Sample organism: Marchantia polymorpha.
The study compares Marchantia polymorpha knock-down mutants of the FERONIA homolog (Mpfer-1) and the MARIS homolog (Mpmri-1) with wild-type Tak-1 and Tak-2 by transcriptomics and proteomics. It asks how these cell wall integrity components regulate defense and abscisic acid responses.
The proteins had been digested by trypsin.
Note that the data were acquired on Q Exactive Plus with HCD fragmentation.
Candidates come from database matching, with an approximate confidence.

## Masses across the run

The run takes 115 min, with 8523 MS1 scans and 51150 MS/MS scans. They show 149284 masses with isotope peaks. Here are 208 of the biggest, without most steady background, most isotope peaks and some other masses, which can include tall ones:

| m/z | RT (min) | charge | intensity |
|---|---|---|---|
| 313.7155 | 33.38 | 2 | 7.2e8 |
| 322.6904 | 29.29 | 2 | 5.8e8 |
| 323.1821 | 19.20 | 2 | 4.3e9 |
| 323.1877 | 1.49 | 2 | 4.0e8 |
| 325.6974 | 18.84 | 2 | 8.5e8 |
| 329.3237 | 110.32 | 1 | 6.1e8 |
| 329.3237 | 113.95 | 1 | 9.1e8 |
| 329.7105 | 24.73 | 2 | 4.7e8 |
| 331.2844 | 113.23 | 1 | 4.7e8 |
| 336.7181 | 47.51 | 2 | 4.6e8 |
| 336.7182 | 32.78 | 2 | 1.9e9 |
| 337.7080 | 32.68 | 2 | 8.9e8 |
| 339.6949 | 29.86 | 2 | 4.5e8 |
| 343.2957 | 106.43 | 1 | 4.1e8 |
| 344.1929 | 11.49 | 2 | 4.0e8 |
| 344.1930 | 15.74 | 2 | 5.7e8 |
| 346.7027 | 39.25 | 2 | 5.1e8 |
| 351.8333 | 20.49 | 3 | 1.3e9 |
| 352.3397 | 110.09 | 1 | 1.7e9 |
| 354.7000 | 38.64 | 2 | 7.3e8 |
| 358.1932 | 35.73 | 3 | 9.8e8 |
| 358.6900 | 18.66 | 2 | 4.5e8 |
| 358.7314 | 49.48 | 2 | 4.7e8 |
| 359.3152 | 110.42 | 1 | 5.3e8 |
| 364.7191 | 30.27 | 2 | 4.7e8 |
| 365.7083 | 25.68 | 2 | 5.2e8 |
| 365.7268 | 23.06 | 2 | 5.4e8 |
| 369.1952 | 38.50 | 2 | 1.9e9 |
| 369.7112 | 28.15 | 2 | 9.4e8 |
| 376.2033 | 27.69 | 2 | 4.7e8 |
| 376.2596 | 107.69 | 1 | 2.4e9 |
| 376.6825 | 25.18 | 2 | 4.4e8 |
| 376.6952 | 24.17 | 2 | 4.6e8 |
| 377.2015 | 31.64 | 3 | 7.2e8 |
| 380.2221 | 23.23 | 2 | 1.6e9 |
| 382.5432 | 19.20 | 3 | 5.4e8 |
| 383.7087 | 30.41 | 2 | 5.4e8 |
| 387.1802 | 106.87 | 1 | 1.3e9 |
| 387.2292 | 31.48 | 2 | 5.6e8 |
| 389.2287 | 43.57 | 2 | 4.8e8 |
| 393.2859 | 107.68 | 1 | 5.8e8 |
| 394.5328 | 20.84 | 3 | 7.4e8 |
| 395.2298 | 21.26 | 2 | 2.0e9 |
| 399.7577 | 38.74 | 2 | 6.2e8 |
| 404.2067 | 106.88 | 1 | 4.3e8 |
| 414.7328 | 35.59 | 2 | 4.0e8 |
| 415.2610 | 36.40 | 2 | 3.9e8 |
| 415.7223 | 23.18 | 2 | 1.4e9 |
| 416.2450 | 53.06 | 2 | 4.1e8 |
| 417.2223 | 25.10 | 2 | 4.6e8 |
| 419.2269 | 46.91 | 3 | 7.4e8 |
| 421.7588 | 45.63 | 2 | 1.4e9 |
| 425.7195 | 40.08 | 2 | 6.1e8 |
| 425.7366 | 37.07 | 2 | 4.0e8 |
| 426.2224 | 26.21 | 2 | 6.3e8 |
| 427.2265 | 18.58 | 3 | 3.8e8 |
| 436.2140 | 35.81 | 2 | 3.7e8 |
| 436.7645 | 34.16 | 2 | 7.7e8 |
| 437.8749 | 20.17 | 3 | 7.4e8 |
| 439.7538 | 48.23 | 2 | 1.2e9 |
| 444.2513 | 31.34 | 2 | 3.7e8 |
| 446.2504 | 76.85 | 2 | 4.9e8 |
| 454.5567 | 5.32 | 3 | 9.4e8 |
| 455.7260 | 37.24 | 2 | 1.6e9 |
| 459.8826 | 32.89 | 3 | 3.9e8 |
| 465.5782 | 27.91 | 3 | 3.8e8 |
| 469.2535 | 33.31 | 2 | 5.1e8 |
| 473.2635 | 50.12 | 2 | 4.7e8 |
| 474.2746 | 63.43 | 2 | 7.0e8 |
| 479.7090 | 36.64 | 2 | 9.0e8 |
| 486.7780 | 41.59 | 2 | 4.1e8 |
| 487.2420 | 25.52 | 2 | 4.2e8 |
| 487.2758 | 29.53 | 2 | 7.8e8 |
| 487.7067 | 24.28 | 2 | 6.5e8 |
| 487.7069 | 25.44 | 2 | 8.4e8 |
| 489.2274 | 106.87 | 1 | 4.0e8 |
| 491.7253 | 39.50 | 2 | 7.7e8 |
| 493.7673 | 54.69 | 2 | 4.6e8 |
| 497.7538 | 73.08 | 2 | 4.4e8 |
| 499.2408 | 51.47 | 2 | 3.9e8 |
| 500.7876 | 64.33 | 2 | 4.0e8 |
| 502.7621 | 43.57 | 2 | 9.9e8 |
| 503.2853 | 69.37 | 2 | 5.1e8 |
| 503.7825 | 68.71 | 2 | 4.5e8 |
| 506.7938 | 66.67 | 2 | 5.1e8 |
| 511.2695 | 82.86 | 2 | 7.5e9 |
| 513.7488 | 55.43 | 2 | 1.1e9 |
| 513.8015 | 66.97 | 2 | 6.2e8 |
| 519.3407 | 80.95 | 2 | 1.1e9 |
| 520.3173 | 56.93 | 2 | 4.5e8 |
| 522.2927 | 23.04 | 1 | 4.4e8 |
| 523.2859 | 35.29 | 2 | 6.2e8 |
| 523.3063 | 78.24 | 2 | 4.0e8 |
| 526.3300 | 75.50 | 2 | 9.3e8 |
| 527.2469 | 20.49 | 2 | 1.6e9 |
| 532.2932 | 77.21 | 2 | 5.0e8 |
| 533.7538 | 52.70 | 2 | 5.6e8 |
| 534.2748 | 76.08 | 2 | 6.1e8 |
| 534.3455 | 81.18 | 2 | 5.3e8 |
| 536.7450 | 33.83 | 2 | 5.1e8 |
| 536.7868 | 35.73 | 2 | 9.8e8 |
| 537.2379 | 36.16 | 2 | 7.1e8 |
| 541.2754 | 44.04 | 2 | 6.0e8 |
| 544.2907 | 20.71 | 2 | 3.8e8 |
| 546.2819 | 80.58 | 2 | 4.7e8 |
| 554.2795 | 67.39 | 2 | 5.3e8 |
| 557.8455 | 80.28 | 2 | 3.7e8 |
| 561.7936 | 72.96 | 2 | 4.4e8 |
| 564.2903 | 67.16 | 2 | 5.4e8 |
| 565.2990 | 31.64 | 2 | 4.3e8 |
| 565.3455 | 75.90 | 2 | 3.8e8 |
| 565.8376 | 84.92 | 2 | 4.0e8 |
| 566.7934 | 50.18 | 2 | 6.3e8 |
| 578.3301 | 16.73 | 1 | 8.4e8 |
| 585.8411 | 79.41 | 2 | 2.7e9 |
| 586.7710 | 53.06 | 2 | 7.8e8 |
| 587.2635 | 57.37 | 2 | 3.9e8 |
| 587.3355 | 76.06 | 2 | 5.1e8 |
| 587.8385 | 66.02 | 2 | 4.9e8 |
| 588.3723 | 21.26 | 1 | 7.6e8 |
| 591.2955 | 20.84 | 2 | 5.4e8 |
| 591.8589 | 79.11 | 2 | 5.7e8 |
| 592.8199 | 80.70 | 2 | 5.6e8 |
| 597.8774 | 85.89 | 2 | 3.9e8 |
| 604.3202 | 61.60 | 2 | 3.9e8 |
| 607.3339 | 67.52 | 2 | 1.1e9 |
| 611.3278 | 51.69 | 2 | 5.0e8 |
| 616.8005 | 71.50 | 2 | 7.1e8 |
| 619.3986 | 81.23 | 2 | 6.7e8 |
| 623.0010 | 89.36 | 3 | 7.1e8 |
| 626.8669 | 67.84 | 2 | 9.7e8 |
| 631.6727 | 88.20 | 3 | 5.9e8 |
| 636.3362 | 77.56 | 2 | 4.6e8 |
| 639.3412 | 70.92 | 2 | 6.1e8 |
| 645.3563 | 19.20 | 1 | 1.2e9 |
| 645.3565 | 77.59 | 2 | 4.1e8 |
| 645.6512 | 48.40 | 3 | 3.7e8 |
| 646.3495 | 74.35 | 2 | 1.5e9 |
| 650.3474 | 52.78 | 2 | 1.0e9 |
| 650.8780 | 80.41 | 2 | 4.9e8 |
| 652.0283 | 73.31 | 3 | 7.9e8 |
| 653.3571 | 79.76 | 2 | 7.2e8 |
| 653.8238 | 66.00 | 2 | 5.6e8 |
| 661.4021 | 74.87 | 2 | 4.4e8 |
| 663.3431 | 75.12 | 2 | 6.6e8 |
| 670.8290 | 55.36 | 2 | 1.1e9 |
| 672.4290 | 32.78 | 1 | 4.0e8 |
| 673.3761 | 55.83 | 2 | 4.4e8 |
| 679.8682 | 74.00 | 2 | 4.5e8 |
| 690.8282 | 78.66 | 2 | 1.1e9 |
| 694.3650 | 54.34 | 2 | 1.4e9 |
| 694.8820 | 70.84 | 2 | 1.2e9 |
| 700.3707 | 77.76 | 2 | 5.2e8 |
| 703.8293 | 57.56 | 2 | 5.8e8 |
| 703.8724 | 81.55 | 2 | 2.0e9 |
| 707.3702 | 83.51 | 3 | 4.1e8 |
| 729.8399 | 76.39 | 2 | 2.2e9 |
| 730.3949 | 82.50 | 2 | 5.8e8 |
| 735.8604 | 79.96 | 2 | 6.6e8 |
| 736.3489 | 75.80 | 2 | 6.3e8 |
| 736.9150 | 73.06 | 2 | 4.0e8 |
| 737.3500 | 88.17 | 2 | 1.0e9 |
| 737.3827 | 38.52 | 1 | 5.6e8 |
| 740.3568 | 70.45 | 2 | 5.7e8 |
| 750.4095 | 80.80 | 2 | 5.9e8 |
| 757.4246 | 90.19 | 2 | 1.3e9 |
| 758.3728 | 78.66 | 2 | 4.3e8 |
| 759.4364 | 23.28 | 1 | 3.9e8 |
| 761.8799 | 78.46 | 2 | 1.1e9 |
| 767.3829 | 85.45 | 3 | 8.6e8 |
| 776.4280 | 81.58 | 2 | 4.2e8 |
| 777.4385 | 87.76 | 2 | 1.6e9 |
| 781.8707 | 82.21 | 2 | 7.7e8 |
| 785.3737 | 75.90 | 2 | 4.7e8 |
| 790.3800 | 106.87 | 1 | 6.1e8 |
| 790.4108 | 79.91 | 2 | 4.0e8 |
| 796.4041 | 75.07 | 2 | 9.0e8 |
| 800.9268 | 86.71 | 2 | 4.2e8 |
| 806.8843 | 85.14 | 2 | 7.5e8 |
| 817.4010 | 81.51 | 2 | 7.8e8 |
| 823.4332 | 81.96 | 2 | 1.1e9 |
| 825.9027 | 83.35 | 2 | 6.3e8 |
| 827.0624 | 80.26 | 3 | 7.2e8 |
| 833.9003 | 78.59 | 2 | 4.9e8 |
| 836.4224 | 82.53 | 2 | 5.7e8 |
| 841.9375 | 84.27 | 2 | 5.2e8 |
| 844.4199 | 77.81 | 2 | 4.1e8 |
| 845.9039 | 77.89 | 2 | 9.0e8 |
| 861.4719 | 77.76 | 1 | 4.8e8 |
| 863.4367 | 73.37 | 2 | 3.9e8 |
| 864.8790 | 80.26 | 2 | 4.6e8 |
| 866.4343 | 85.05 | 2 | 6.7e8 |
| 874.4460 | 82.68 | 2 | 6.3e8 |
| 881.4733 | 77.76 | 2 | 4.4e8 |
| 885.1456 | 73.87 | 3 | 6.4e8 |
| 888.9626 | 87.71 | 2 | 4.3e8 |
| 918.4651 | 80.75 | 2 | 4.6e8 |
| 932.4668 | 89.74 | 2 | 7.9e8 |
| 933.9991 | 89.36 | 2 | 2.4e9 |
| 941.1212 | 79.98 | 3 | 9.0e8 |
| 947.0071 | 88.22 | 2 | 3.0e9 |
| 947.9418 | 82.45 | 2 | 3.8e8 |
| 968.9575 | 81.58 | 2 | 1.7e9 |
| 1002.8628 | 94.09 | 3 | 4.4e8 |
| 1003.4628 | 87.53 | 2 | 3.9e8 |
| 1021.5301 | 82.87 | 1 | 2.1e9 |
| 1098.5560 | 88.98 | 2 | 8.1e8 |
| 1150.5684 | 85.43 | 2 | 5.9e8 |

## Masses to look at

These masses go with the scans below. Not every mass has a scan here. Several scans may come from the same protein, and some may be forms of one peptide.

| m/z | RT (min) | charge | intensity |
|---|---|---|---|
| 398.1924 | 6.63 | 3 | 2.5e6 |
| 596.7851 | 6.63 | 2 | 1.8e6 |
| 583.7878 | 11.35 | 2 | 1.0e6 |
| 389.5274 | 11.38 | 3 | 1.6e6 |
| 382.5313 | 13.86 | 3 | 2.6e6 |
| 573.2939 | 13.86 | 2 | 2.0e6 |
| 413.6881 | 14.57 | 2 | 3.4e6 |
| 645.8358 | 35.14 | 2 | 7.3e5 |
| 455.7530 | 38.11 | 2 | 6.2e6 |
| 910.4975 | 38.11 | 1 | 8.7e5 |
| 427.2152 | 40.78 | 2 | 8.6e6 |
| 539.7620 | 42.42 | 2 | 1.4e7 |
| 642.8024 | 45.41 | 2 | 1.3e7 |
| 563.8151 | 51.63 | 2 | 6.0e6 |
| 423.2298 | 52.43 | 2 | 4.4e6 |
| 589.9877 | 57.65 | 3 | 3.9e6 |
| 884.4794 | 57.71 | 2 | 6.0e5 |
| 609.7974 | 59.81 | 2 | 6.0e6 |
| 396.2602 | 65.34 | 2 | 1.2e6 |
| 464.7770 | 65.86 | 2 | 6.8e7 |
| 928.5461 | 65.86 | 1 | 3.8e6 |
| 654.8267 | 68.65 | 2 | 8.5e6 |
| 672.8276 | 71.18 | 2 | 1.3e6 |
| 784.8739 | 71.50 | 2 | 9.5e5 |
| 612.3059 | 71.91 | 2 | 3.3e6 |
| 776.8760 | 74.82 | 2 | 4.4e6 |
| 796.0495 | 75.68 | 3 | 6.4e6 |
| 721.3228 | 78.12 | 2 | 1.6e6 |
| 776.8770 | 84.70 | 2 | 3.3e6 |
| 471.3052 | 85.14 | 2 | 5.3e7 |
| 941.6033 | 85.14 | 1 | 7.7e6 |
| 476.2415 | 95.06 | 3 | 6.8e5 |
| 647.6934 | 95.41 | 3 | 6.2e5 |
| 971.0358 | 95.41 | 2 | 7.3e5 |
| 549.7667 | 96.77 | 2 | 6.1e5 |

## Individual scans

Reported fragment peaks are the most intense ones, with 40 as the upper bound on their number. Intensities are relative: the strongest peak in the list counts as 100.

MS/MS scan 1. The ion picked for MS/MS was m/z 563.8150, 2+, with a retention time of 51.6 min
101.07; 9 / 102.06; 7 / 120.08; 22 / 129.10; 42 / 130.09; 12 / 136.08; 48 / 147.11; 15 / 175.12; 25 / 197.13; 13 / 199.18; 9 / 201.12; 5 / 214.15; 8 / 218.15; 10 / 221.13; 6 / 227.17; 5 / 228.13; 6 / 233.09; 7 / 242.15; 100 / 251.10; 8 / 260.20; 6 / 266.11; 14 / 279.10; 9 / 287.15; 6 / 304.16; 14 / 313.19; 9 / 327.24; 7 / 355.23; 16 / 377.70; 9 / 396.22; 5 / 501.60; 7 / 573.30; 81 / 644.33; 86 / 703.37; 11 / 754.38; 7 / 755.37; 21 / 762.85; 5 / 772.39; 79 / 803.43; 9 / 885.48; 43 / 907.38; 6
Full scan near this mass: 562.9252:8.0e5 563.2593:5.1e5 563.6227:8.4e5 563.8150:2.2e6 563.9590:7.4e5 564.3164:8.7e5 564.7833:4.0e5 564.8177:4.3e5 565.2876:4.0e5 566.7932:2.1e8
Identified fragments: 101.07 a2 | 175.12 y1 | 197.13 PV internal | 199.18 IL-CO internal | 214.15 a3 | 227.17 IL internal | 242.15 b3 | 287.15 y5^2 | 313.19 LQA internal | 327.24 a4 | 355.23 b4 | 377.70 y7-H2O^2 | 396.22 QAPV internal | 573.30 y5 | 644.33 y6 | 754.38 y7-H2O | 755.37 y7-NH3 | 772.39 y7 | 885.48 y8
Likeliest peptide: GAILQAPVSDR
Conf.: very high, 99%
Other contenders: n/a
Protein: AB hydrolase-1 domain-containing protein (AXG93_3309s1140, A0A176W4F1)

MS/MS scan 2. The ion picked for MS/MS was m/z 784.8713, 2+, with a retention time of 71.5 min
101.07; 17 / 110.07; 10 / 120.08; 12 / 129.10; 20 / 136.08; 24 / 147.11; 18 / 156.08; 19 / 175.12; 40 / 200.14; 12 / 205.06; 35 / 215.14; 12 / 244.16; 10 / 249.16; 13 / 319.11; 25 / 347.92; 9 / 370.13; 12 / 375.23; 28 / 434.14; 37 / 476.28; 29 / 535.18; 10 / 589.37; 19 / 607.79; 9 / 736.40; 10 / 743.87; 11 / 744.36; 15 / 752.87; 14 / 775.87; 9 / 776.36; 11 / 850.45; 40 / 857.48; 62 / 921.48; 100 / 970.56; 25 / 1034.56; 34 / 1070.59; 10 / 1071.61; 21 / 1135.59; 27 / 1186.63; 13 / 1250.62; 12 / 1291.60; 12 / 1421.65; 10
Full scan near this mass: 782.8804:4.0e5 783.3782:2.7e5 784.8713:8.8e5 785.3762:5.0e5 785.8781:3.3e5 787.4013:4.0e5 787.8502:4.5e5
Identified fragments: 175.12 y1 | 205.06 b2 | 215.14 TI internal | 319.11 b3 | 370.13 b4-CH4SO | 375.23 y3 | 434.14 b4 | 476.28 y4 | 535.18 b5 | 589.37 y5 | 736.40 y6 | 752.87 p-CH4SO^2 | 775.87 p-H2O^2 | 776.36 p-NH3^2 | 850.45 y7 | 857.48 y8-CH4SO | 921.48 y8 | 970.56 y9-CH4SO | 1034.56 y9 | 1135.59 y10 | 1250.62 y11
Likeliest peptide: M(+15.99)GNDTIANM(+15.99)ITSIR
Conf.: very high, 99%
Other contenders: n/a
Protein: Small ribosomal subunit protein uS8c (rps8, P06362)

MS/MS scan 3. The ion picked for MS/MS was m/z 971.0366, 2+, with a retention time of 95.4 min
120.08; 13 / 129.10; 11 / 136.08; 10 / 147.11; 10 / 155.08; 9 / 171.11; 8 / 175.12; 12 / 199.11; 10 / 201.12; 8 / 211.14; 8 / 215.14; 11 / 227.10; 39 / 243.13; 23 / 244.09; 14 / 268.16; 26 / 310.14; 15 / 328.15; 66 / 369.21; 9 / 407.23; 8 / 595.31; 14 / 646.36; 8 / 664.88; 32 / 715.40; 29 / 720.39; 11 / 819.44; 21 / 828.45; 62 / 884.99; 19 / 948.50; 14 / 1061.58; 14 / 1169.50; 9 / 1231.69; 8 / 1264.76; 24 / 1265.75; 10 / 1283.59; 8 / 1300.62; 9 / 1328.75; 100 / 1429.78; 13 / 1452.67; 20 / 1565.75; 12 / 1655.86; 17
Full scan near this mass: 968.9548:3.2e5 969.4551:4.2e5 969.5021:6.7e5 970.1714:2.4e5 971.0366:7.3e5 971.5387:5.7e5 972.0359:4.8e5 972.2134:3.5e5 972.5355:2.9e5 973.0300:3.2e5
Identified fragments: 129.10 y1-H2O | 147.11 y1 | 155.08 b2-H2O | 171.11 GL internal | 199.11 TP internal | 211.14 LP internal | 215.14 TL internal | 227.10 PE internal | 243.13 EI internal | 268.16 b3-H2O | 310.14 PET-H2O internal | 328.15 PET internal | 369.21 TPGL internal | 407.23 y3 | 595.31 b6-H2O | 664.88 y12^2 | 715.40 y13^2 | 720.39 y6 | 819.44 y15-H2O^2 | 828.45 y15^2 | 884.99 y16^2 | 948.50 y8 | 1061.58 y9 | 1231.69 y11 | 1328.75 y12 | 1429.78 y13 | 1655.86 y15
Likeliest peptide: ATLPETPGLLDLAEIM(+15.99)IK
Conf.: very high, 99%
Other contenders: n/a
Protein: AB hydrolase-1 domain-containing protein (AXG93_3309s1140, A0A176W4F1)

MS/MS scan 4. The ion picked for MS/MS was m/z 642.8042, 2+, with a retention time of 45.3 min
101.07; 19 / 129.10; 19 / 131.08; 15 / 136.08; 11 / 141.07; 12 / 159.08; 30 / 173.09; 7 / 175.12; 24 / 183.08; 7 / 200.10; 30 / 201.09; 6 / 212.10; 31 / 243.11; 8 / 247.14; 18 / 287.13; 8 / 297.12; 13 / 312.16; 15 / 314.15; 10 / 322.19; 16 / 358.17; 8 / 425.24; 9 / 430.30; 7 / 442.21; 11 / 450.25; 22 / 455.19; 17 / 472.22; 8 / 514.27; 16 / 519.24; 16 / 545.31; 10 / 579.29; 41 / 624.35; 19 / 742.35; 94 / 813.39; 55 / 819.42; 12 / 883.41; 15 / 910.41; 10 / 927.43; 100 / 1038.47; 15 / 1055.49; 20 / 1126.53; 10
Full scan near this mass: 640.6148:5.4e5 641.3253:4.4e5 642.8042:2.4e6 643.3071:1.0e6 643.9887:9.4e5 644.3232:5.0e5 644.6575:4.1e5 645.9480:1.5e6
Identified fragments: 101.07 imm. Q | 131.08 a2 | 136.08 imm. Y | 141.07 b2-H2O | 159.08 b2 | 175.12 y1 | 200.10 AQ internal | 212.10 b3-H2O | 243.11 QN internal | 287.13 SAQ internal | 314.15 AQN internal | 322.19 y2 | 358.17 b4 | 450.25 y3 | 455.19 b5-NH3 | 472.22 b5 | 519.24 y8-H2O^2 | 579.29 y4 | 742.35 y5 | 813.39 y6 | 910.41 y7-NH3 | 927.43 y7 | 1038.47 y8-NH3 | 1055.49 y8 | 1126.53 y9
Likeliest peptide: ASAQNAYEQFR
Conf.: very high, 99%
Other contenders: n/a
Protein: Peptidase S49 domain-containing protein (AXG93_458s1030, A0A176VXB6)

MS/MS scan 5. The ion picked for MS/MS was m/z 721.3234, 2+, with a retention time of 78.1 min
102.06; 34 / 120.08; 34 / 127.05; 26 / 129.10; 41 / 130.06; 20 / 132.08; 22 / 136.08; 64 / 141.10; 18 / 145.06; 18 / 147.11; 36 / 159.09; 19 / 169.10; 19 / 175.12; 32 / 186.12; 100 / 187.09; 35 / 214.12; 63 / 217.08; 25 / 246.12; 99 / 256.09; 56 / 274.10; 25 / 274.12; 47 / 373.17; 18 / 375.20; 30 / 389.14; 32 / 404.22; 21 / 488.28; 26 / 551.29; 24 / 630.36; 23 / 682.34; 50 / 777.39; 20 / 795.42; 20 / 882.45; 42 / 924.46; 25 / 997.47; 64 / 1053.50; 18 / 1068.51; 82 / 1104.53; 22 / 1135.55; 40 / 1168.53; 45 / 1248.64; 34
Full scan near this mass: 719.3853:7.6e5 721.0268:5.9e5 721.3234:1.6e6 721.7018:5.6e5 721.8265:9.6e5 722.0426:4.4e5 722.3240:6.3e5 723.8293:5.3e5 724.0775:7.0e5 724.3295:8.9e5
Identified fragments: 102.06 imm. E | 120.08 imm. F | 129.10 y1-H2O | 147.11 y1 | 159.09 imm. W | 246.12 a2 | 274.12 b2 | 375.20 y3 | 389.14 b3 | 488.28 y4 | 630.36 y6 | 777.39 y7 | 924.46 y8 | 1053.50 y9 | 1104.53 y10-CH4SO | 1168.53 y10
Likeliest peptide: SWDEFM(+15.99)AALNNK
Conf.: very high, 99%
Other contenders: n/a
Protein: proline--tRNA ligase (AXG93_4448s1320, A0A176VDQ2)
Probably mixed in: GSEVADSIMFATGR (2+, m/z 720.84): 145.06 b2 | 175.12 y1 | 274.10 b3 | 373.17 b4 | 404.22 y4 | 551.29 y5 | 682.34 y6 | 795.42 y7 | 882.45 y8 | 997.47 y9 | 1068.51 y10

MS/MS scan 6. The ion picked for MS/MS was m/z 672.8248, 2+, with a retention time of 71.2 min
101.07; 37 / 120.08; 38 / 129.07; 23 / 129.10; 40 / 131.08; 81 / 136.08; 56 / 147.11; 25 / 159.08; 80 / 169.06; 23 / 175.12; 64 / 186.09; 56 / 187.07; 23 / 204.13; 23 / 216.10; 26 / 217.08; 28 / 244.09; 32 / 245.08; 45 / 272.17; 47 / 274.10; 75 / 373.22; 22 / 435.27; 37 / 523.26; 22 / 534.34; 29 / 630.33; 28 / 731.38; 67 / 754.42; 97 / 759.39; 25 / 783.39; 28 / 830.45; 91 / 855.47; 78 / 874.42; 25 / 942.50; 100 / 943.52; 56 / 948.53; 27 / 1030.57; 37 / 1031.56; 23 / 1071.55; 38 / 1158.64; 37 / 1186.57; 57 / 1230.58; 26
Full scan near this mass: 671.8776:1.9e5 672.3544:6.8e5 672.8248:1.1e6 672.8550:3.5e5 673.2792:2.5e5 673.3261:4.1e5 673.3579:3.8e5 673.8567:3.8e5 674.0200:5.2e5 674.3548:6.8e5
Identified fragments: 120.08 imm. F | 131.08 a2 | 136.08 imm. Y | 159.08 b2 | 175.12 y1 | 187.07 AD internal | 217.08 ES internal | 245.08 DE internal | 274.10 b3 | 435.27 y3 | 534.34 y4 | 754.42 y6 | 855.47 y7 | 942.50 y8 | 1071.55 y9 | 1186.57 y10
Likeliest peptide: SADESTGYVFLR
Conf.: very high, 99%
Other contenders: n/a
Protein: Pectinesterase (Mp_1g00190, A0AAF6AJV9)

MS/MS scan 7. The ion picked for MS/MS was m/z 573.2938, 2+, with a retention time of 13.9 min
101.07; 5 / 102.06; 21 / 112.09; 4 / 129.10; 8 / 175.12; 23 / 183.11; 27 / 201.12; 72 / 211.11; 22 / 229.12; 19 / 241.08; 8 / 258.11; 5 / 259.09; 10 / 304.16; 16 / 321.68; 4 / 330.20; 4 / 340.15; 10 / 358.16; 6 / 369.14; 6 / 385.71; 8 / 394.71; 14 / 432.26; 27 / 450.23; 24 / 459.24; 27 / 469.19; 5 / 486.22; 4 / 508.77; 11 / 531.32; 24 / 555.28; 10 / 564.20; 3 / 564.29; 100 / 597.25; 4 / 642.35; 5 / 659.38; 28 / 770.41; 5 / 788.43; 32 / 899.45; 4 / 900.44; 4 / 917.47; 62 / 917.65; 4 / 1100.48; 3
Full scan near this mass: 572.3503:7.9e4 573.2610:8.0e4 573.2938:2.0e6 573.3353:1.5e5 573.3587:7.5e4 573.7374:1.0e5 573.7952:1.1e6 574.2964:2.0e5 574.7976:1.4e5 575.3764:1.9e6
Identified fragments: 101.07 imm. Q | 102.06 a1 | 112.09 imm. R-NH3 | 175.12 y1 | 201.12 a2 | 211.11 b2-H2O | 229.12 b2 | 241.08 EE-H2O internal | 258.11 EQ internal | 259.09 EE internal | 304.16 y2 | 321.68 y5-NH3^2 | 330.20 y5^2 | 340.15 b3-H2O | 358.16 b3 | 385.71 y6-H2O^2 | 394.71 y6^2 | 432.26 y3 | 450.23 y7-H2O^2 | 459.24 y7^2 | 469.19 b4-H2O | 486.22 VEEQ internal | 508.77 y8^2 | 531.32 y4 | 564.29 p-H2O^2 | 597.25 b5-H2O | 642.35 y5-NH3 | 659.38 y5 | 770.41 y6-H2O | 788.43 y6 | 899.45 y7-H2O | 900.44 y7-NH3 | 917.47 y7
Likeliest peptide: EVEEQVKER
Conf.: very high, 99%
Other contenders: n/a
Protein: proline--tRNA ligase (AXG93_4448s1320, A0A176VDQ2)

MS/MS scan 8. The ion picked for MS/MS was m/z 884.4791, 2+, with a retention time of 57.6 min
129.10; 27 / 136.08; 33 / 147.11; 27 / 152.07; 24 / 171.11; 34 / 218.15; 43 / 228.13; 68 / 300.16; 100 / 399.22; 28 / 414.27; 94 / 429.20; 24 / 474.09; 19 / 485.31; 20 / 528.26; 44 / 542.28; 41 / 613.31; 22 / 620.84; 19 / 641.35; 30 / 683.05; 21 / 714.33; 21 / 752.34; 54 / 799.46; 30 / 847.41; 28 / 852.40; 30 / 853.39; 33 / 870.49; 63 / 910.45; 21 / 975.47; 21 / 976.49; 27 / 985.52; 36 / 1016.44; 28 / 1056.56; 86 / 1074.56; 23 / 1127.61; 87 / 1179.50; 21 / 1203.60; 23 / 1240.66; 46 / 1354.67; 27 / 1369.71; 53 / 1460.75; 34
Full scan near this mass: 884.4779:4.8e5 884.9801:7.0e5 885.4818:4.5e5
Identified fragments: 129.10 y1-H2O | 147.11 y1 | 171.11 b2 | 218.15 y2 | 300.16 b3 | 399.22 b4 | 414.27 y4 | 429.20 AEVE internal | 485.31 y5 | 528.26 b5 | 620.84 y13^2 | 641.35 b6 | 799.46 y8 | 870.49 y9 | 985.52 y10 | 1056.56 y11 | 1127.61 y12 | 1354.67 b14 | 1369.71 y14
Likeliest peptide: VAEVELAADAGEKAPVAK
Conf.: very high, 99%
Other contenders: n/a
Protein: proline--tRNA ligase (AXG93_4448s1320, A0A176VDQ2)

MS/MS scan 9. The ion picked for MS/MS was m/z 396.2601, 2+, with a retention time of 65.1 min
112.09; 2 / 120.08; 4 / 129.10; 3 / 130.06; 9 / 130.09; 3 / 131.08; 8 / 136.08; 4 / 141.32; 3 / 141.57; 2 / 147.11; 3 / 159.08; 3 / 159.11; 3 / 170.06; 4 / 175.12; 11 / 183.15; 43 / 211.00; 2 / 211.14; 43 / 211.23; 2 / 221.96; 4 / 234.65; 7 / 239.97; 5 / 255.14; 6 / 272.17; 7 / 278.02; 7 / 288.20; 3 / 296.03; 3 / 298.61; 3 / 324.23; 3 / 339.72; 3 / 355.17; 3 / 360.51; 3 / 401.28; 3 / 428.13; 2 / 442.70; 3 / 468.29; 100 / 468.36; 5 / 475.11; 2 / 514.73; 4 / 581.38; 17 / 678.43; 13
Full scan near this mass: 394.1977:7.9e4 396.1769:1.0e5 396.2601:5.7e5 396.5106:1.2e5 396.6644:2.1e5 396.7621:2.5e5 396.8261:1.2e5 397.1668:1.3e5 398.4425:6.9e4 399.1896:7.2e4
Identified fragments: 112.09 imm. R-NH3 | 175.12 y1 | 183.15 a2 | 211.14 b2 | 234.65 y4^2 | 255.14 y2-NH3 | 272.17 y2 | 324.23 b3 | 339.72 y6^2 | 468.29 y4 | 581.38 y5 | 678.43 y6
Likeliest peptide: LPIPVPR
Conf.: very high, 98%
Other contenders: n/a
Protein: Histone deacetylase complex subunit SAP18 (Mp_5g08820, A0AAF6BGE2)

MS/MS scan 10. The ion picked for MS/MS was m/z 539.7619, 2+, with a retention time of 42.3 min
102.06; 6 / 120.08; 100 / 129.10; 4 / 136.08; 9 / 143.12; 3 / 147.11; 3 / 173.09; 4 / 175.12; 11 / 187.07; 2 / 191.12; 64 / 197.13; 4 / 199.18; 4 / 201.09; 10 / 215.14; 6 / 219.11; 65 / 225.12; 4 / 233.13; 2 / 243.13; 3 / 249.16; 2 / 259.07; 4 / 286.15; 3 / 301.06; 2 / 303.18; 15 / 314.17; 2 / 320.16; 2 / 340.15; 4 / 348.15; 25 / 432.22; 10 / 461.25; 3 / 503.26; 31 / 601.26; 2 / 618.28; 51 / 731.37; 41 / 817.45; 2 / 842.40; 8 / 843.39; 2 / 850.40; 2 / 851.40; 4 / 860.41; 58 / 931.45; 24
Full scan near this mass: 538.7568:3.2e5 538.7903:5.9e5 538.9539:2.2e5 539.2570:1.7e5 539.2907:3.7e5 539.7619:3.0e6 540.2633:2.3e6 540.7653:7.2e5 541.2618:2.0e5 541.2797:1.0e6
Identified fragments: 102.06 imm. E | 120.08 imm. F | 173.09 AE-CO internal | 175.12 y1 | 187.07 DA internal | 191.12 a2 | 201.09 AE internal | 215.14 EL-CO internal | 219.11 b2 | 225.12 EL-H2O internal | 243.13 EL internal | 286.15 y2-NH3 | 303.18 y2 | 314.17 AEL internal | 320.16 a3 | 348.15 b3 | 432.22 y3 | 503.26 y4 | 601.26 y5-NH3 | 618.28 y5 | 731.37 y6 | 842.40 y7-H2O | 843.39 y7-NH3 | 860.41 y7 | 931.45 y8
Likeliest peptide: FAELDAEQR
Conf.: very high, 99%
Other contenders: n/a
Protein: Peptidase S49 domain-containing protein (AXG93_458s1030, A0A176VXB6)

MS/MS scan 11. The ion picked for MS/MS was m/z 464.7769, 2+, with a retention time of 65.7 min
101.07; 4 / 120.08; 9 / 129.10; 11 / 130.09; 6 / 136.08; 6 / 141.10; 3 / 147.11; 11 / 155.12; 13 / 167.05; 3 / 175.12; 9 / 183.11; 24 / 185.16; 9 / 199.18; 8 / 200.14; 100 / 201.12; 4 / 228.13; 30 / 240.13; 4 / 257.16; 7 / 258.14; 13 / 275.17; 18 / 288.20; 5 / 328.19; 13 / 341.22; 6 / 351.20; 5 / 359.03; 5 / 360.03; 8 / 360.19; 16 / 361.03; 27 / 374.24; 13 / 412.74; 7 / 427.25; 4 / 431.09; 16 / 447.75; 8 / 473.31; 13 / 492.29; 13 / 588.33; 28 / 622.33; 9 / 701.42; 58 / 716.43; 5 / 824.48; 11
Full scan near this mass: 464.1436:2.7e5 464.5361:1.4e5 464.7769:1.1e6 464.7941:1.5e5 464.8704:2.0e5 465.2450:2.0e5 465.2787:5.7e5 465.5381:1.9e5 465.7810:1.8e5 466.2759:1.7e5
Identified fragments: 101.07 imm. Q | 129.10 y1-H2O | 130.09 y1-NH3 | 147.11 y1 | 200.14 a2 | 228.13 b2 | 257.16 y2-H2O | 258.14 y2-NH3 | 275.17 y2 | 328.19 LDV internal | 341.22 b3 | 374.24 y3 | 427.25 LDVV internal | 473.31 y4 | 588.33 y5 | 701.42 y6
Likeliest peptide: NLLDVVQK
Conf.: very high, 99%
Other contenders: n/a
Protein: proline--tRNA ligase (AXG93_4448s1320, A0A176VDQ2)

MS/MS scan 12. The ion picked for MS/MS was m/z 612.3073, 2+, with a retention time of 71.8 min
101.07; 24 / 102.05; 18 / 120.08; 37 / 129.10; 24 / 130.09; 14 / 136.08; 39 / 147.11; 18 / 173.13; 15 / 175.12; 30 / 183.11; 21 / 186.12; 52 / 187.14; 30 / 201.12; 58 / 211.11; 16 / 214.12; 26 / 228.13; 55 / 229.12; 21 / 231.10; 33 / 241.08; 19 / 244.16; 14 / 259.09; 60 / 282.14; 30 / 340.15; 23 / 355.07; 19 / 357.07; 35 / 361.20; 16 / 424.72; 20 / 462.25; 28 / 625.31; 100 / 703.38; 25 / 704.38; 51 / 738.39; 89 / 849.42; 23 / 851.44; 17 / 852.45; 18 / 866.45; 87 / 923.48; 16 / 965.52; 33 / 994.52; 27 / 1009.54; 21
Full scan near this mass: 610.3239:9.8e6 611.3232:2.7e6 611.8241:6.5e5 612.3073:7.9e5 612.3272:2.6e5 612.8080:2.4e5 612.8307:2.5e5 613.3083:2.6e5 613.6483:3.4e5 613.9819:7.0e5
Identified fragments: 101.07 imm. Q | 102.05 a1 | 136.08 imm. Y | 175.12 y1 | 201.12 EV-CO internal | 211.11 EV-H2O internal | 228.13 VQ internal | 229.12 EV internal | 231.10 a2 | 241.08 b2-H2O | 259.09 b2 | 340.15 b3-H2O | 361.20 y2 | 424.72 y6-H2O^2 | 462.25 y3 | 625.31 y4 | 738.39 y5 | 849.42 y6-NH3 | 866.45 y6 | 965.52 y7
Likeliest peptide: EEVQIYTWR
Conf.: very high, 99%
Other contenders: n/a
Protein: Histone deacetylase complex subunit SAP18 (Mp_5g08820, A0AAF6BGE2)

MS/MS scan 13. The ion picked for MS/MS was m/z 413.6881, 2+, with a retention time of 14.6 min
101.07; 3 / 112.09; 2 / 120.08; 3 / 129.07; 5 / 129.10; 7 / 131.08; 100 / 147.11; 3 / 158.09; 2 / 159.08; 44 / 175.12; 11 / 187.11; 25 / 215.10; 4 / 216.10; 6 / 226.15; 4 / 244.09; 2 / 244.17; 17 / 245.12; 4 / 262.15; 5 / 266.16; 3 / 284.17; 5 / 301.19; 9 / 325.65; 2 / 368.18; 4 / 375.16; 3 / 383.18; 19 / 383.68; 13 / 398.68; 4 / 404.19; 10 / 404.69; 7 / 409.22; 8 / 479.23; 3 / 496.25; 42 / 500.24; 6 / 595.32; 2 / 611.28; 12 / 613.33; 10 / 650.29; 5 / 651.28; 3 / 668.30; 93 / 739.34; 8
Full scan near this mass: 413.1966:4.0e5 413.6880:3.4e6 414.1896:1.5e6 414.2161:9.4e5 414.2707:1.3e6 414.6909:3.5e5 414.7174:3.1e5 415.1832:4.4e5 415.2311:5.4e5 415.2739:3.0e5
Identified fragments: 101.07 AG-CO internal | 112.09 imm. R-NH3 | 120.08 imm. F | 129.07 AG internal | 131.08 a2 | 158.09 y1-NH3 | 159.08 b2 | 175.12 y1 | 216.10 b3 | 244.09 AGD internal | 245.12 y2-NH3 | 262.15 y2 | 325.65 y6-H2O^2 | 404.69 p-H2O^2 | 409.22 y3 | 479.23 y4-NH3 | 496.25 y4 | 611.28 y5 | 650.29 y6-H2O | 668.30 y6 | 739.34 y7
Likeliest peptide: SAGDSFSR
Conf.: very high, 99%
Other contenders: n/a
Protein: Peptidase S49 domain-containing protein (AXG93_458s1030, A0A176VXB6)

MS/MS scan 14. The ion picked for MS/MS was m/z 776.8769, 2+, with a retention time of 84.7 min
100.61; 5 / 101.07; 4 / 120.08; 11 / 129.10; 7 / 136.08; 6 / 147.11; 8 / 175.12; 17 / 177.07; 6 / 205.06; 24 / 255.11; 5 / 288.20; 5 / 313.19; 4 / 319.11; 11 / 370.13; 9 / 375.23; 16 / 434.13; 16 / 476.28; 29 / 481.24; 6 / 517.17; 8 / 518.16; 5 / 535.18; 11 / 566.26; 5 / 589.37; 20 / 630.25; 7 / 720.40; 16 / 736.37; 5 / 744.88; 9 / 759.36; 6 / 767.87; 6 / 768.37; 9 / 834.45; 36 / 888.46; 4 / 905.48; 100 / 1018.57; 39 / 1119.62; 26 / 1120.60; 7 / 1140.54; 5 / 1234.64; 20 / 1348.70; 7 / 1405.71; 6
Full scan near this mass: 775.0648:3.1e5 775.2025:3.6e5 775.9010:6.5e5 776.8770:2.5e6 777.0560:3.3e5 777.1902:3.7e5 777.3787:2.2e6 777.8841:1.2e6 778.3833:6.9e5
Against scan 2, this peptide measures about 15.99 Da lighter. Shared peaks include that scan's b2, b3, b4, b5, y1, y3, y4 and y5. Shifted by that mass: that scan's y6 to 720.40, y7 to 834.45, y8 to 905.48, y9 to 1018.57, y10 to 1119.62.
Identified fragments: 175.12 y1 | 177.07 a2 | 205.06 b2 | 255.11 b3-CH4SO | 288.20 y2 | 319.11 b3 | 370.13 b4-CH4SO | 375.23 y3 | 434.13 b4 | 476.28 y4 | 517.17 b5-H2O | 518.16 b5-NH3 | 535.18 b5 | 589.37 y5 | 630.25 b6-H2O | 720.40 y6 | 744.88 p-CH4SO^2 | 767.87 p-H2O^2 | 768.37 p-NH3^2 | 834.45 y7 | 888.46 y8-NH3 | 905.48 y8 | 1018.57 y9 | 1119.62 y10 | 1234.64 y11 | 1348.70 y12 | 1405.71 y13
Likeliest peptide: M(+15.99)GNDTIANMITSIR
Conf.: very high, 99%
Other contenders: n/a
Protein: Small ribosomal subunit protein uS8c (rps8, P06362)

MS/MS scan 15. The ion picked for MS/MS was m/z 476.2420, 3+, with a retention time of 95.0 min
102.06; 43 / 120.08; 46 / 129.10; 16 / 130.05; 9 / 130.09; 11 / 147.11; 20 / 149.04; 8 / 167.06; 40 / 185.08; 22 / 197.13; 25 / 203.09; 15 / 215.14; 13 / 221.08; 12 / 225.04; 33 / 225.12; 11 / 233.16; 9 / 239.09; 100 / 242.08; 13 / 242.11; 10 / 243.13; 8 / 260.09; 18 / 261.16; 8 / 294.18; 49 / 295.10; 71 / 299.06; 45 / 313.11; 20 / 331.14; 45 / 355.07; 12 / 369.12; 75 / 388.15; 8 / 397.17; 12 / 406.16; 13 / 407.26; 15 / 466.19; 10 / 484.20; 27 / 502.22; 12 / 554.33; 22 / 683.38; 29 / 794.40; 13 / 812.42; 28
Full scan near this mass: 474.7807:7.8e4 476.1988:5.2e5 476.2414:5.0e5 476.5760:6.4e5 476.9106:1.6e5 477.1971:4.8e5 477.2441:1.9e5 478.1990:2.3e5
Identified fragments: no assignments
Likeliest peptide: not identified

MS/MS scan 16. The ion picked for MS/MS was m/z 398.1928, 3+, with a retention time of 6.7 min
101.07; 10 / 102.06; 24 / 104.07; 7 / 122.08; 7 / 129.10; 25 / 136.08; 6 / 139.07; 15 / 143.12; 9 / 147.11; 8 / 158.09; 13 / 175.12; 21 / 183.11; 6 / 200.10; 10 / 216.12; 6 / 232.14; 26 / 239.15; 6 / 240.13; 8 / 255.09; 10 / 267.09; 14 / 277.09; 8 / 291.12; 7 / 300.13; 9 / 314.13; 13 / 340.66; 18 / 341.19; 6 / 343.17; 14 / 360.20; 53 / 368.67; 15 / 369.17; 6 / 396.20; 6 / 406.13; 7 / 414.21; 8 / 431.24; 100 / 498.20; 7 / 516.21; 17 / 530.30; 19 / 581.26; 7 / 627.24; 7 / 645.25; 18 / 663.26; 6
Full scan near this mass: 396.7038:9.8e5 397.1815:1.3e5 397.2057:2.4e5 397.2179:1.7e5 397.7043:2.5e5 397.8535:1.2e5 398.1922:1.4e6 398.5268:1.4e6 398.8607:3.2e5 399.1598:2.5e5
Identified fragments: 101.07 imm. Q | 102.06 a1 | 158.09 y1-NH3 | 175.12 y1 | 200.10 AQ internal | 216.12 y4^2 | 232.14 y2 | 240.13 b2-H2O | 277.09 M(+15.99)E internal | 343.17 y3-NH3 | 360.20 y3 | 406.13 M(+15.99)EE internal | 414.21 y4-NH3 | 431.24 y4 | 516.21 b4-H2O | 530.30 y5 | 645.25 b5-H2O | 663.26 b5
Likeliest peptide: EKM(+15.99)EEVAQGR
Conf.: very high, 99%
Other contenders: n/a
Protein: Peptidase S49 domain-containing protein (AXG93_458s1030, A0A176VXB6)

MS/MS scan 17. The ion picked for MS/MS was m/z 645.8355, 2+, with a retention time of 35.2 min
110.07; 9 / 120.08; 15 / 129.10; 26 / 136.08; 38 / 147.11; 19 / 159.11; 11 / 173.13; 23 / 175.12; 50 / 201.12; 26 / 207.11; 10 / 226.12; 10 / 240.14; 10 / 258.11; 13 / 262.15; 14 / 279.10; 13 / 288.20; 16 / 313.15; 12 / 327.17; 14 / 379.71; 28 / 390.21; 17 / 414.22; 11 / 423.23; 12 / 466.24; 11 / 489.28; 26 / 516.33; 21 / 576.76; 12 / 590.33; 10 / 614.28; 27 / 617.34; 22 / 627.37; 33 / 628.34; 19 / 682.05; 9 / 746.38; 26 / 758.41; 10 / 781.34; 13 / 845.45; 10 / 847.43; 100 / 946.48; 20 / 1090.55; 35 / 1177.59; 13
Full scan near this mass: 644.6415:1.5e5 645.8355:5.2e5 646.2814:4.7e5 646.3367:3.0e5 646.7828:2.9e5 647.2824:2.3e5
Identified fragments: 173.13 a2 | 175.12 y1 | 201.12 b2 | 240.14 b3-H2O | 258.11 EQ internal | 262.15 y2 | 327.17 b4-H2O | 390.21 y3 | 489.28 y4 | 617.34 y5 | 746.38 y6 | 847.43 y7 | 946.48 y8 | 1090.55 y10 | 1177.59 y11
Likeliest peptide: LSGSVTEQVQSR
Conf.: very high, 99%
Other contenders: n/a
Protein: Peptidase S49 domain-containing protein (AXG93_458s1030, A0A176VXB6)

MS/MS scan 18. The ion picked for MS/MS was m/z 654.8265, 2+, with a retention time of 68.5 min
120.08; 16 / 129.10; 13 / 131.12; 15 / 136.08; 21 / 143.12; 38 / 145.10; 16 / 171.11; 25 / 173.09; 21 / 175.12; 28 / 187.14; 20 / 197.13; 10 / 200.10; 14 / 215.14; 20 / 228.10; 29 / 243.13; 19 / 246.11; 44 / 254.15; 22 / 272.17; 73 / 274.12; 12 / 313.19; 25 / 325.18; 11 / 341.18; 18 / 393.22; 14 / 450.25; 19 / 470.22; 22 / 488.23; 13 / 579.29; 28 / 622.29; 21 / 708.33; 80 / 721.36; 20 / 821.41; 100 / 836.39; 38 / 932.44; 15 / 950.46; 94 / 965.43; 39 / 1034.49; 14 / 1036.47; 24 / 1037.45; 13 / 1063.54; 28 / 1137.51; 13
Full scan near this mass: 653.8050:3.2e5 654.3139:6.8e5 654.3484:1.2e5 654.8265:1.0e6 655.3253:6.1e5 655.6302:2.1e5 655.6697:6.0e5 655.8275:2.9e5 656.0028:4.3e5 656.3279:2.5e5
Identified fragments: 120.08 imm. F | 175.12 y1 | 187.14 TL-CO internal | 197.13 TL-H2O internal | 215.14 TL internal | 228.10 b3-H2O | 243.13 LE internal | 246.11 b3 | 341.18 b4-H2O | 450.25 y3 | 470.22 b5-H2O | 488.23 b5 | 579.29 y4 | 708.33 y5 | 821.41 y6 | 932.44 y7-H2O | 950.46 y7 | 1063.54 y8
Likeliest peptide: SGTLEIEEFQR
Conf.: very high, 99%
Other contenders: n/a
Protein: NADH:ubiquinone reductase (non-electrogenic) (AXG93_4003s1190, A0A176W900)

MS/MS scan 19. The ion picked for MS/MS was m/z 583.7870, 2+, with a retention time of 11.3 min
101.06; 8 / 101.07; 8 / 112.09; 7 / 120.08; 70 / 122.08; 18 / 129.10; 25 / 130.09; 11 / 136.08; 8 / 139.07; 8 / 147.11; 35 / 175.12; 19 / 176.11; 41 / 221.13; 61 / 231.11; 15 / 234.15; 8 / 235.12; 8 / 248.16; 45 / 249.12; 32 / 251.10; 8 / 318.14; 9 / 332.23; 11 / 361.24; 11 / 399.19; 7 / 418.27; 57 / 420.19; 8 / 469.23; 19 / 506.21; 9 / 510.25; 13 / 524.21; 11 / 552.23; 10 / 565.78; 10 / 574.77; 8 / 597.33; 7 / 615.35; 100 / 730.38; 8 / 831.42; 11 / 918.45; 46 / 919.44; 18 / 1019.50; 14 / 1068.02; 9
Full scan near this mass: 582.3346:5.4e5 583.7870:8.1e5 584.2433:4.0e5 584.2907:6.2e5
Identified fragments: 120.08 imm. F | 129.10 y1-H2O | 130.09 y1-NH3 | 147.11 y1 | 221.13 a2 | 231.11 b2-H2O | 249.12 b2 | 318.14 b3-H2O | 332.23 y3 | 510.25 y10^2 | 552.23 b5 | 597.33 y6-H2O | 615.35 y6 | 730.38 y7 | 831.42 y8 | 918.45 y9 | 1019.50 y10
Likeliest peptide: FTSTDPGEGKK
Conf.: very high, 99%
Other contenders: n/a
Protein: NADH:ubiquinone reductase (non-electrogenic) (AXG93_4003s1190, A0A176W900)

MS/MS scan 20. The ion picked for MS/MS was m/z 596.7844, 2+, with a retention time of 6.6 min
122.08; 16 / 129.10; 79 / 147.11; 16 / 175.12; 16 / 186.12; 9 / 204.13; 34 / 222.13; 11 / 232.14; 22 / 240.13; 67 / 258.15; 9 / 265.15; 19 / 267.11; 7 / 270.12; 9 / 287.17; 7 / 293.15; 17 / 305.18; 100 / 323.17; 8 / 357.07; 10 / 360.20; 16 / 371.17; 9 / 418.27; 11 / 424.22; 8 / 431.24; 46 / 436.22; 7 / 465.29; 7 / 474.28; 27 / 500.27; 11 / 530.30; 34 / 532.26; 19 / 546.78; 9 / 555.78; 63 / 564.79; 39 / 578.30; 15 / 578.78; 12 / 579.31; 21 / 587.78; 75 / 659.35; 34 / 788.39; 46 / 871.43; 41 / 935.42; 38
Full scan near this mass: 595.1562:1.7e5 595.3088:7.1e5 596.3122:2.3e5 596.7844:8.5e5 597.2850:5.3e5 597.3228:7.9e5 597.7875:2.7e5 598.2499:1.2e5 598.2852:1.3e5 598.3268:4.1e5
Same neutral mass as scan 16, at another charge and at about the same time. Shared peaks include that scan's y1, y2, y3, y4 and y5.
Identified fragments: 175.12 y1 | 232.14 y2 | 240.13 b2-H2O | 258.15 b2 | 360.20 y3 | 431.24 y4 | 500.27 y9-CH4SO^2 | 530.30 y5 | 532.26 y9^2 | 564.79 p-CH4SO^2 | 587.78 p-H2O^2 | 659.35 y6 | 788.39 y7 | 871.43 y8-CH4SO | 935.42 y8
Likeliest peptide: EKM(+15.99)EEVAQGR
Conf.: very high, 99%
Other contenders: n/a
Protein: Peptidase S49 domain-containing protein (AXG93_458s1030, A0A176VXB6)

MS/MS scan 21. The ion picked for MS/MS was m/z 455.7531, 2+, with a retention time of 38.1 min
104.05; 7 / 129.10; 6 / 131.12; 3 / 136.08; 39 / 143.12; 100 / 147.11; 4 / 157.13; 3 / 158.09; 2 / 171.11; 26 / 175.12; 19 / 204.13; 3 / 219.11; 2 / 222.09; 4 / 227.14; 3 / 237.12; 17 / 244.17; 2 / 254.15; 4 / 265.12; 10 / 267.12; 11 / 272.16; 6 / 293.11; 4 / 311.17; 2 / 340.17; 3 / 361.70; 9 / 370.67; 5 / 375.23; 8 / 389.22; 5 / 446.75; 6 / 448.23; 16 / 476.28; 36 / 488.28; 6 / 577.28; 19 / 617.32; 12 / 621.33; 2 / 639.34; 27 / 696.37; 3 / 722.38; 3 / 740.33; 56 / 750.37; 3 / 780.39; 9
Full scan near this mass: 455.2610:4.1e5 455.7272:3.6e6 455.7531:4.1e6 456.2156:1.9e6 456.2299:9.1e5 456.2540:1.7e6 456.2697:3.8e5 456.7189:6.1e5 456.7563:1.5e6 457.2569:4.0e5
Identified fragments: 136.08 imm. Y | 143.12 a2 | 158.09 y1-NH3 | 171.11 b2 | 175.12 y1 | 237.12 TY-CO internal | 244.17 a3 | 254.15 b3-H2O | 265.12 TY internal | 272.16 b3 | 311.17 y5-H2O^2 | 361.70 y6-H2O^2 | 375.23 y3 | 446.75 p-H2O^2 | 476.28 y4 | 621.33 y5-H2O | 639.34 y5 | 722.38 y6-H2O
Likeliest peptide: GLTYTTVR
Conf.: very high, 98%
Other contenders: n/a
Protein: Carboxypeptidase (Mp_4g14670, A0AAF6B9X8)

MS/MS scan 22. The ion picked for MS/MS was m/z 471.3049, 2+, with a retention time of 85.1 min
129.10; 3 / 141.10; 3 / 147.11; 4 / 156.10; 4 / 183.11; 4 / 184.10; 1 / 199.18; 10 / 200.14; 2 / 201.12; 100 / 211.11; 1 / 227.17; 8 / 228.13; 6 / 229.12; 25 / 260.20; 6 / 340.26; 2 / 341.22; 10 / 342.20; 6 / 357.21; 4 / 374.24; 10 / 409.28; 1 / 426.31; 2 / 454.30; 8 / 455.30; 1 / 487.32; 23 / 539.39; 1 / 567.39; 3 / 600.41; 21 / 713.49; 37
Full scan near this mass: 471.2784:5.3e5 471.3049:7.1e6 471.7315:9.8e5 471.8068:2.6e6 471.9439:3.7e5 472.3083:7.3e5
Identified fragments: 129.10 y1-H2O | 147.11 y1 | 199.18 IL-CO internal | 200.14 LN-CO internal | 201.12 a2 | 211.11 b2-H2O | 227.17 IL internal | 228.13 LN internal | 229.12 b2 | 260.20 y2 | 340.26 ILI internal | 341.22 ILN internal | 342.20 b3 | 357.21 y3-NH3 | 374.24 y3 | 454.30 LILN internal | 487.32 y4 | 600.41 y5 | 713.49 y6
Likeliest peptide: DILILNLK
Conf.: very high, 99%
Other contenders: n/a
Protein: Small ribosomal subunit protein uS8c (rps8, P06362)

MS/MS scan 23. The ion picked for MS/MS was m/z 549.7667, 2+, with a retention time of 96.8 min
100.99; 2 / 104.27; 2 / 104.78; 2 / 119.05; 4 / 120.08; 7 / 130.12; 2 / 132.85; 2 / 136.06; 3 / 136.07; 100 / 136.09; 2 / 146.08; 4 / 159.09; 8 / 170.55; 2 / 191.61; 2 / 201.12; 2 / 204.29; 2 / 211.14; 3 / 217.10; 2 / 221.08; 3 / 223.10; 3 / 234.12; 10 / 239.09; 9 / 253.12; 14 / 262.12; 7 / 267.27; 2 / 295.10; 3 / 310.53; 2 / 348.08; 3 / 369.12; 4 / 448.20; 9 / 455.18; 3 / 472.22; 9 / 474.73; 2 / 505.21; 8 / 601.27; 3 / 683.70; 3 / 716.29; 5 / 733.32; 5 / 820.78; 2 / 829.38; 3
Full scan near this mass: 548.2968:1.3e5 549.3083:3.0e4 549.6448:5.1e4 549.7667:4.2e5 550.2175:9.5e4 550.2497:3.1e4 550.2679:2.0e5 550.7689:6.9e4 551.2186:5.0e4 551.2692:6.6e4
Identified fragments: 120.08 imm. F | 136.07 imm. Y | 159.09 imm. W | 234.12 a2 | 253.12 y2 | 262.12 b2 | 448.20 b3 | 472.22 WGID internal | 505.21 b4 | 601.27 b5-NH3 | 716.29 b6-NH3 | 733.32 b6 | 829.38 b7-NH3
Likeliest peptide: NFWGIDLYA
Conf.: very high, 99%
Other contenders: n/a
Protein: NADP-dependent oxidoreductase domain-containing protein (AXG93_369s1180, A0A176VSL3)

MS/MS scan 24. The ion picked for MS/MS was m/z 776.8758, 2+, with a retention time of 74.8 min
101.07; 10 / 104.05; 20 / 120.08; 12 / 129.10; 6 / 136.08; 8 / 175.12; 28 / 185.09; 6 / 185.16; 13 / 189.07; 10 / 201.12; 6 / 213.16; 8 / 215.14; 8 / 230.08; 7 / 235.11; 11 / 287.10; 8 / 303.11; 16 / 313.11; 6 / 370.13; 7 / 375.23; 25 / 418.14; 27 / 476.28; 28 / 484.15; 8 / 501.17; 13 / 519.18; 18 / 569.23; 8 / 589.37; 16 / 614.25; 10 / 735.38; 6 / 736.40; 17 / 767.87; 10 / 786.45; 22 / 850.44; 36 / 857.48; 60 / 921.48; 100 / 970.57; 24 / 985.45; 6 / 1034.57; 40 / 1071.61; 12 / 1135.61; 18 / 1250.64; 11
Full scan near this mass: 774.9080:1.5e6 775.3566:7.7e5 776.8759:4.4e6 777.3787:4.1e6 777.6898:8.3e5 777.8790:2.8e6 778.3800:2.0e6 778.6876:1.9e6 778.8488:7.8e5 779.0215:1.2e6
Same precursor as scan 14, but 10 min earlier. A modification may sit on another residue here, which would move the fragments between the two sites. Recurring here: that scan's y1, y3, y4 and y5.
Identified fragments: 104.05 imm. M | 175.12 y1 | 189.07 b2 | 201.12 SI internal | 215.14 TI internal | 230.08 ND internal | 287.10 GND internal | 303.11 b3 | 375.23 y3 | 418.14 b4 | 476.28 y4 | 501.17 b5-H2O | 519.18 b5 | 589.37 y5 | 614.25 b6-H2O | 736.40 y6 | 767.87 p-H2O^2 | 786.45 y7-CH4SO | 850.44 y7 | 857.48 y8-CH4SO | 921.48 y8 | 970.57 y9-CH4SO | 1034.57 y9 | 1071.61 y10-CH4SO | 1135.61 y10 | 1250.64 y11
Likeliest peptide: MGNDTIANM(+15.99)ITSIR
Conf.: very high, 99%
Other contenders: n/a
Protein: Small ribosomal subunit protein uS8c (rps8, P06362)

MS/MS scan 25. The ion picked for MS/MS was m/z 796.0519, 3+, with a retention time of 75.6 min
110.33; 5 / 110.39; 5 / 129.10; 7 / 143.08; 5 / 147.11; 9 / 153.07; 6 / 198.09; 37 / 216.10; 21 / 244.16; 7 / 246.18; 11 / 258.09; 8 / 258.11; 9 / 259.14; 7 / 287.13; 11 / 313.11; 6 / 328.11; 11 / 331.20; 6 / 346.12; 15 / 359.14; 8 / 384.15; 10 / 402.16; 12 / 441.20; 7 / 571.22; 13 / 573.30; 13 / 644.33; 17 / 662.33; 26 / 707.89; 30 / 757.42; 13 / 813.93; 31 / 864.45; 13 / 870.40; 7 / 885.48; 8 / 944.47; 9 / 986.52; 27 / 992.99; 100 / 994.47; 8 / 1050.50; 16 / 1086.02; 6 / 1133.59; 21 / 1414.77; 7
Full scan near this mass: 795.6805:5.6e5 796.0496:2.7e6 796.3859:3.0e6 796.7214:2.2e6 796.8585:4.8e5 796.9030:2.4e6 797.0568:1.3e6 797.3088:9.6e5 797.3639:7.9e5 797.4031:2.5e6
Identified fragments: 129.10 y1-H2O | 143.08 AA internal | 147.11 y1 | 198.09 b3-H2O | 216.10 b3 | 246.18 y2 | 258.09 PC(+57.02) internal | 258.11 AAD internal | 259.14 a4 | 287.13 b4 | 328.11 SEE-H2O internal | 346.12 SEE internal | 359.14 PC(+57.02)T internal | 384.15 b5-H2O | 402.16 b5 | 571.22 PC(+57.02)TPD internal | 707.89 y12^2 | 813.93 y14^2 | 864.45 y15^2 | 944.47 y16^2 | 992.99 y17^2 | 1050.50 y18^2 | 1086.02 y19^2 | 1414.77 y12
Likeliest peptide: GSAADPC(+57.02)TPDPVRPFLNSEEVK
Conf.: high, 90%
Other contenders: n/a
Protein: Carboxypeptidase (Mp_4g14670, A0AAF6B9X8)

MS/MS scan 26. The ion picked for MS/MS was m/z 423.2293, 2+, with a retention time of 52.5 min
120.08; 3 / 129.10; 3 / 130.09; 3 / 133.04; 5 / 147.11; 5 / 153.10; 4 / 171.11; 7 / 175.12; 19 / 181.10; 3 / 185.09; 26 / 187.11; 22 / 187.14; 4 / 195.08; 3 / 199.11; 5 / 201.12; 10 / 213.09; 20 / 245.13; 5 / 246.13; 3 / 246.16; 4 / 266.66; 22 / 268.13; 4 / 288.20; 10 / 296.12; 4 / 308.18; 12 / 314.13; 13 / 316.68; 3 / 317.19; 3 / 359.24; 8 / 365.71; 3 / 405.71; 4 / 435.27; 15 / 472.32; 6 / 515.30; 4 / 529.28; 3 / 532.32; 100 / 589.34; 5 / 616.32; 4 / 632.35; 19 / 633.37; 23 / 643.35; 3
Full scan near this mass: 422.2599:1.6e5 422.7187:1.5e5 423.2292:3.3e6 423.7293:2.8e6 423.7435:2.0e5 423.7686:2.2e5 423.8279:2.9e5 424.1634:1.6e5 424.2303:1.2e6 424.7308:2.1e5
Identified fragments: 120.08 imm. F | 171.11 PT-CO internal | 175.12 y1 | 181.10 PT-H2O internal | 185.09 a2 | 195.08 b2-H2O | 199.11 PT internal | 213.09 b2 | 245.13 PF internal | 266.66 y4^2 | 288.20 y2 | 296.12 b3-H2O | 308.18 y5-H2O^2 | 314.13 b3 | 317.19 y5^2 | 365.71 y6^2 | 435.27 y3 | 515.30 y4-NH3 | 532.32 y4 | 633.37 y5
Likeliest peptide: DPTPFIR
Conf.: very high, 99%
Other contenders: n/a
Protein: proline--tRNA ligase (AXG93_4448s1320, A0A176VDQ2)

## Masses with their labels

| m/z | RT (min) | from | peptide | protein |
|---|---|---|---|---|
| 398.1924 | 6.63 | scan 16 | EKM(+15.99)EEVAQGR | Peptidase S49 domain-containing protein (A0A176VXB6) |
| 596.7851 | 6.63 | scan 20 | EKM(+15.99)EEVAQGR | Peptidase S49 domain-containing protein (A0A176VXB6) |
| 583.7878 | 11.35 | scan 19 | FTSTDPGEGKK | NADH:ubiquinone reductase (non-electrogenic) (A0A176W900) |
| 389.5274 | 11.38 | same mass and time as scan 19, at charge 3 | FTSTDPGEGKK | NADH:ubiquinone reductase (non-electrogenic) (A0A176W900) |
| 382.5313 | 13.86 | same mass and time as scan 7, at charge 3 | EVEEQVKER | proline--tRNA ligase (A0A176VDQ2) |
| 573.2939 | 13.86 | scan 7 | EVEEQVKER | proline--tRNA ligase (A0A176VDQ2) |
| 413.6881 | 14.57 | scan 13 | SAGDSFSR | Peptidase S49 domain-containing protein (A0A176VXB6) |
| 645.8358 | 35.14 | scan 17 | LSGSVTEQVQSR | Peptidase S49 domain-containing protein (A0A176VXB6) |
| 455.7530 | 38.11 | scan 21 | GLTYTTVR | Carboxypeptidase (A0AAF6B9X8) |
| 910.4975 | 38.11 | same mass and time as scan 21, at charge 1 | GLTYTTVR | Carboxypeptidase (A0AAF6B9X8) |
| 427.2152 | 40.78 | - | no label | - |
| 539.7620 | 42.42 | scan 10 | FAELDAEQR | Peptidase S49 domain-containing protein (A0A176VXB6) |
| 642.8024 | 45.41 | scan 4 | ASAQNAYEQFR | Peptidase S49 domain-containing protein (A0A176VXB6) |
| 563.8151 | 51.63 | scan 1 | GAILQAPVSDR | AB hydrolase-1 domain-containing protein (A0A176W4F1) |
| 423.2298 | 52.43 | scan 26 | DPTPFIR | proline--tRNA ligase (A0A176VDQ2) |
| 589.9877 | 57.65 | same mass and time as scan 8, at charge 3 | VAEVELAADAGEKAPVAK | proline--tRNA ligase (A0A176VDQ2) |
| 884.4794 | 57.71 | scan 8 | VAEVELAADAGEKAPVAK | proline--tRNA ligase (A0A176VDQ2) |
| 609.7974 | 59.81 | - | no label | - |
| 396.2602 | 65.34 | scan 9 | LPIPVPR | Histone deacetylase complex subunit SAP18 (A0AAF6BGE2) |
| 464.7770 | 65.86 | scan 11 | NLLDVVQK | proline--tRNA ligase (A0A176VDQ2) |
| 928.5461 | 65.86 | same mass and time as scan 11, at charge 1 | NLLDVVQK | proline--tRNA ligase (A0A176VDQ2) |
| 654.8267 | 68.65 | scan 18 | SGTLEIEEFQR | NADH:ubiquinone reductase (non-electrogenic) (A0A176W900) |
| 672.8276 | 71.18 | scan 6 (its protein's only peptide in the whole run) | SADESTGYVFLR | Pectinesterase (A0AAF6AJV9) (rests on one peptide) |
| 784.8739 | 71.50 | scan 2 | M(+15.99)GNDTIANM(+15.99)ITSIR | rps8 |
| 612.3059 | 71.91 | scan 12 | EEVQIYTWR | Histone deacetylase complex subunit SAP18 (A0AAF6BGE2) |
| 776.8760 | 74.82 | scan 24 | MGNDTIANM(+15.99)ITSIR | rps8 |
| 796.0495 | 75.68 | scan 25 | GSAADPC(+57.02)TPDPVRPFLNSEEVK | Carboxypeptidase (A0AAF6B9X8) |
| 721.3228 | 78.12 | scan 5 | SWDEFM(+15.99)AALNNK | proline--tRNA ligase (A0A176VDQ2) |
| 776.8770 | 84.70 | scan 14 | M(+15.99)GNDTIANMITSIR | rps8 |
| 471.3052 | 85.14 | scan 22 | DILILNLK | rps8 |
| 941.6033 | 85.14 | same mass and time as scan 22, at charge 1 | DILILNLK | rps8 |
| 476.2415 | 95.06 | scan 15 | no label | - |
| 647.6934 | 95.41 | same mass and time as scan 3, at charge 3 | ATLPETPGLLDLAEIM(+15.99)IK | AB hydrolase-1 domain-containing protein (A0A176W4F1) |
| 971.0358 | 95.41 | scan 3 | ATLPETPGLLDLAEIM(+15.99)IK | AB hydrolase-1 domain-containing protein (A0A176W4F1) |
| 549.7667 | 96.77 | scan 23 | NFWGIDLYA | NADP-dependent oxidoreductase domain-containing protein (A0A176VSL3) |

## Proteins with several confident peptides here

- Scans 1 and 3: 2 peptides of AB hydrolase-1 domain-containing protein (AXG93_3309s1140, A0A176W4F1). These scans cover residues 230-240 and 244-261 of its 389 residues.
- Scans 2, 14, 22 and 24: 2 peptides of Small ribosomal subunit protein uS8c (rps8, P06362). These scans cover residues 1-14 and 57-64 of its 132 residues.
- Scans 4, 10, 13, 16, 17 and 20: 5 peptides of Peptidase S49 domain-containing protein (AXG93_458s1030, A0A176VXB6). These scans cover residues 306-317, 436-443, 686-694, 706-716 and 728-737 of its 854 residues.
- Scans 5, 7, 8, 11 and 26: 5 peptides of proline--tRNA ligase (AXG93_4448s1320, A0A176VDQ2). These scans cover residues 8-25, 199-205, 439-446, 465-476 and 488-496 of its 540 residues.
- Scans 9 and 12: 2 peptides of Histone deacetylase complex subunit SAP18 (Mp_5g08820, A0AAF6BGE2). These scans cover residues 21-27 and 72-80 of its 159 residues.
- Scans 18 and 19: 2 peptides of NADH:ubiquinone reductase (non-electrogenic) (AXG93_4003s1190, A0A176W900). These scans cover residues 162-172 and 511-521 of its 675 residues.
- Scans 21 and 25: 2 peptides of Carboxypeptidase (Mp_4g14670, A0AAF6B9X8). These scans cover residues 317-338 and 432-439 of its 470 residues.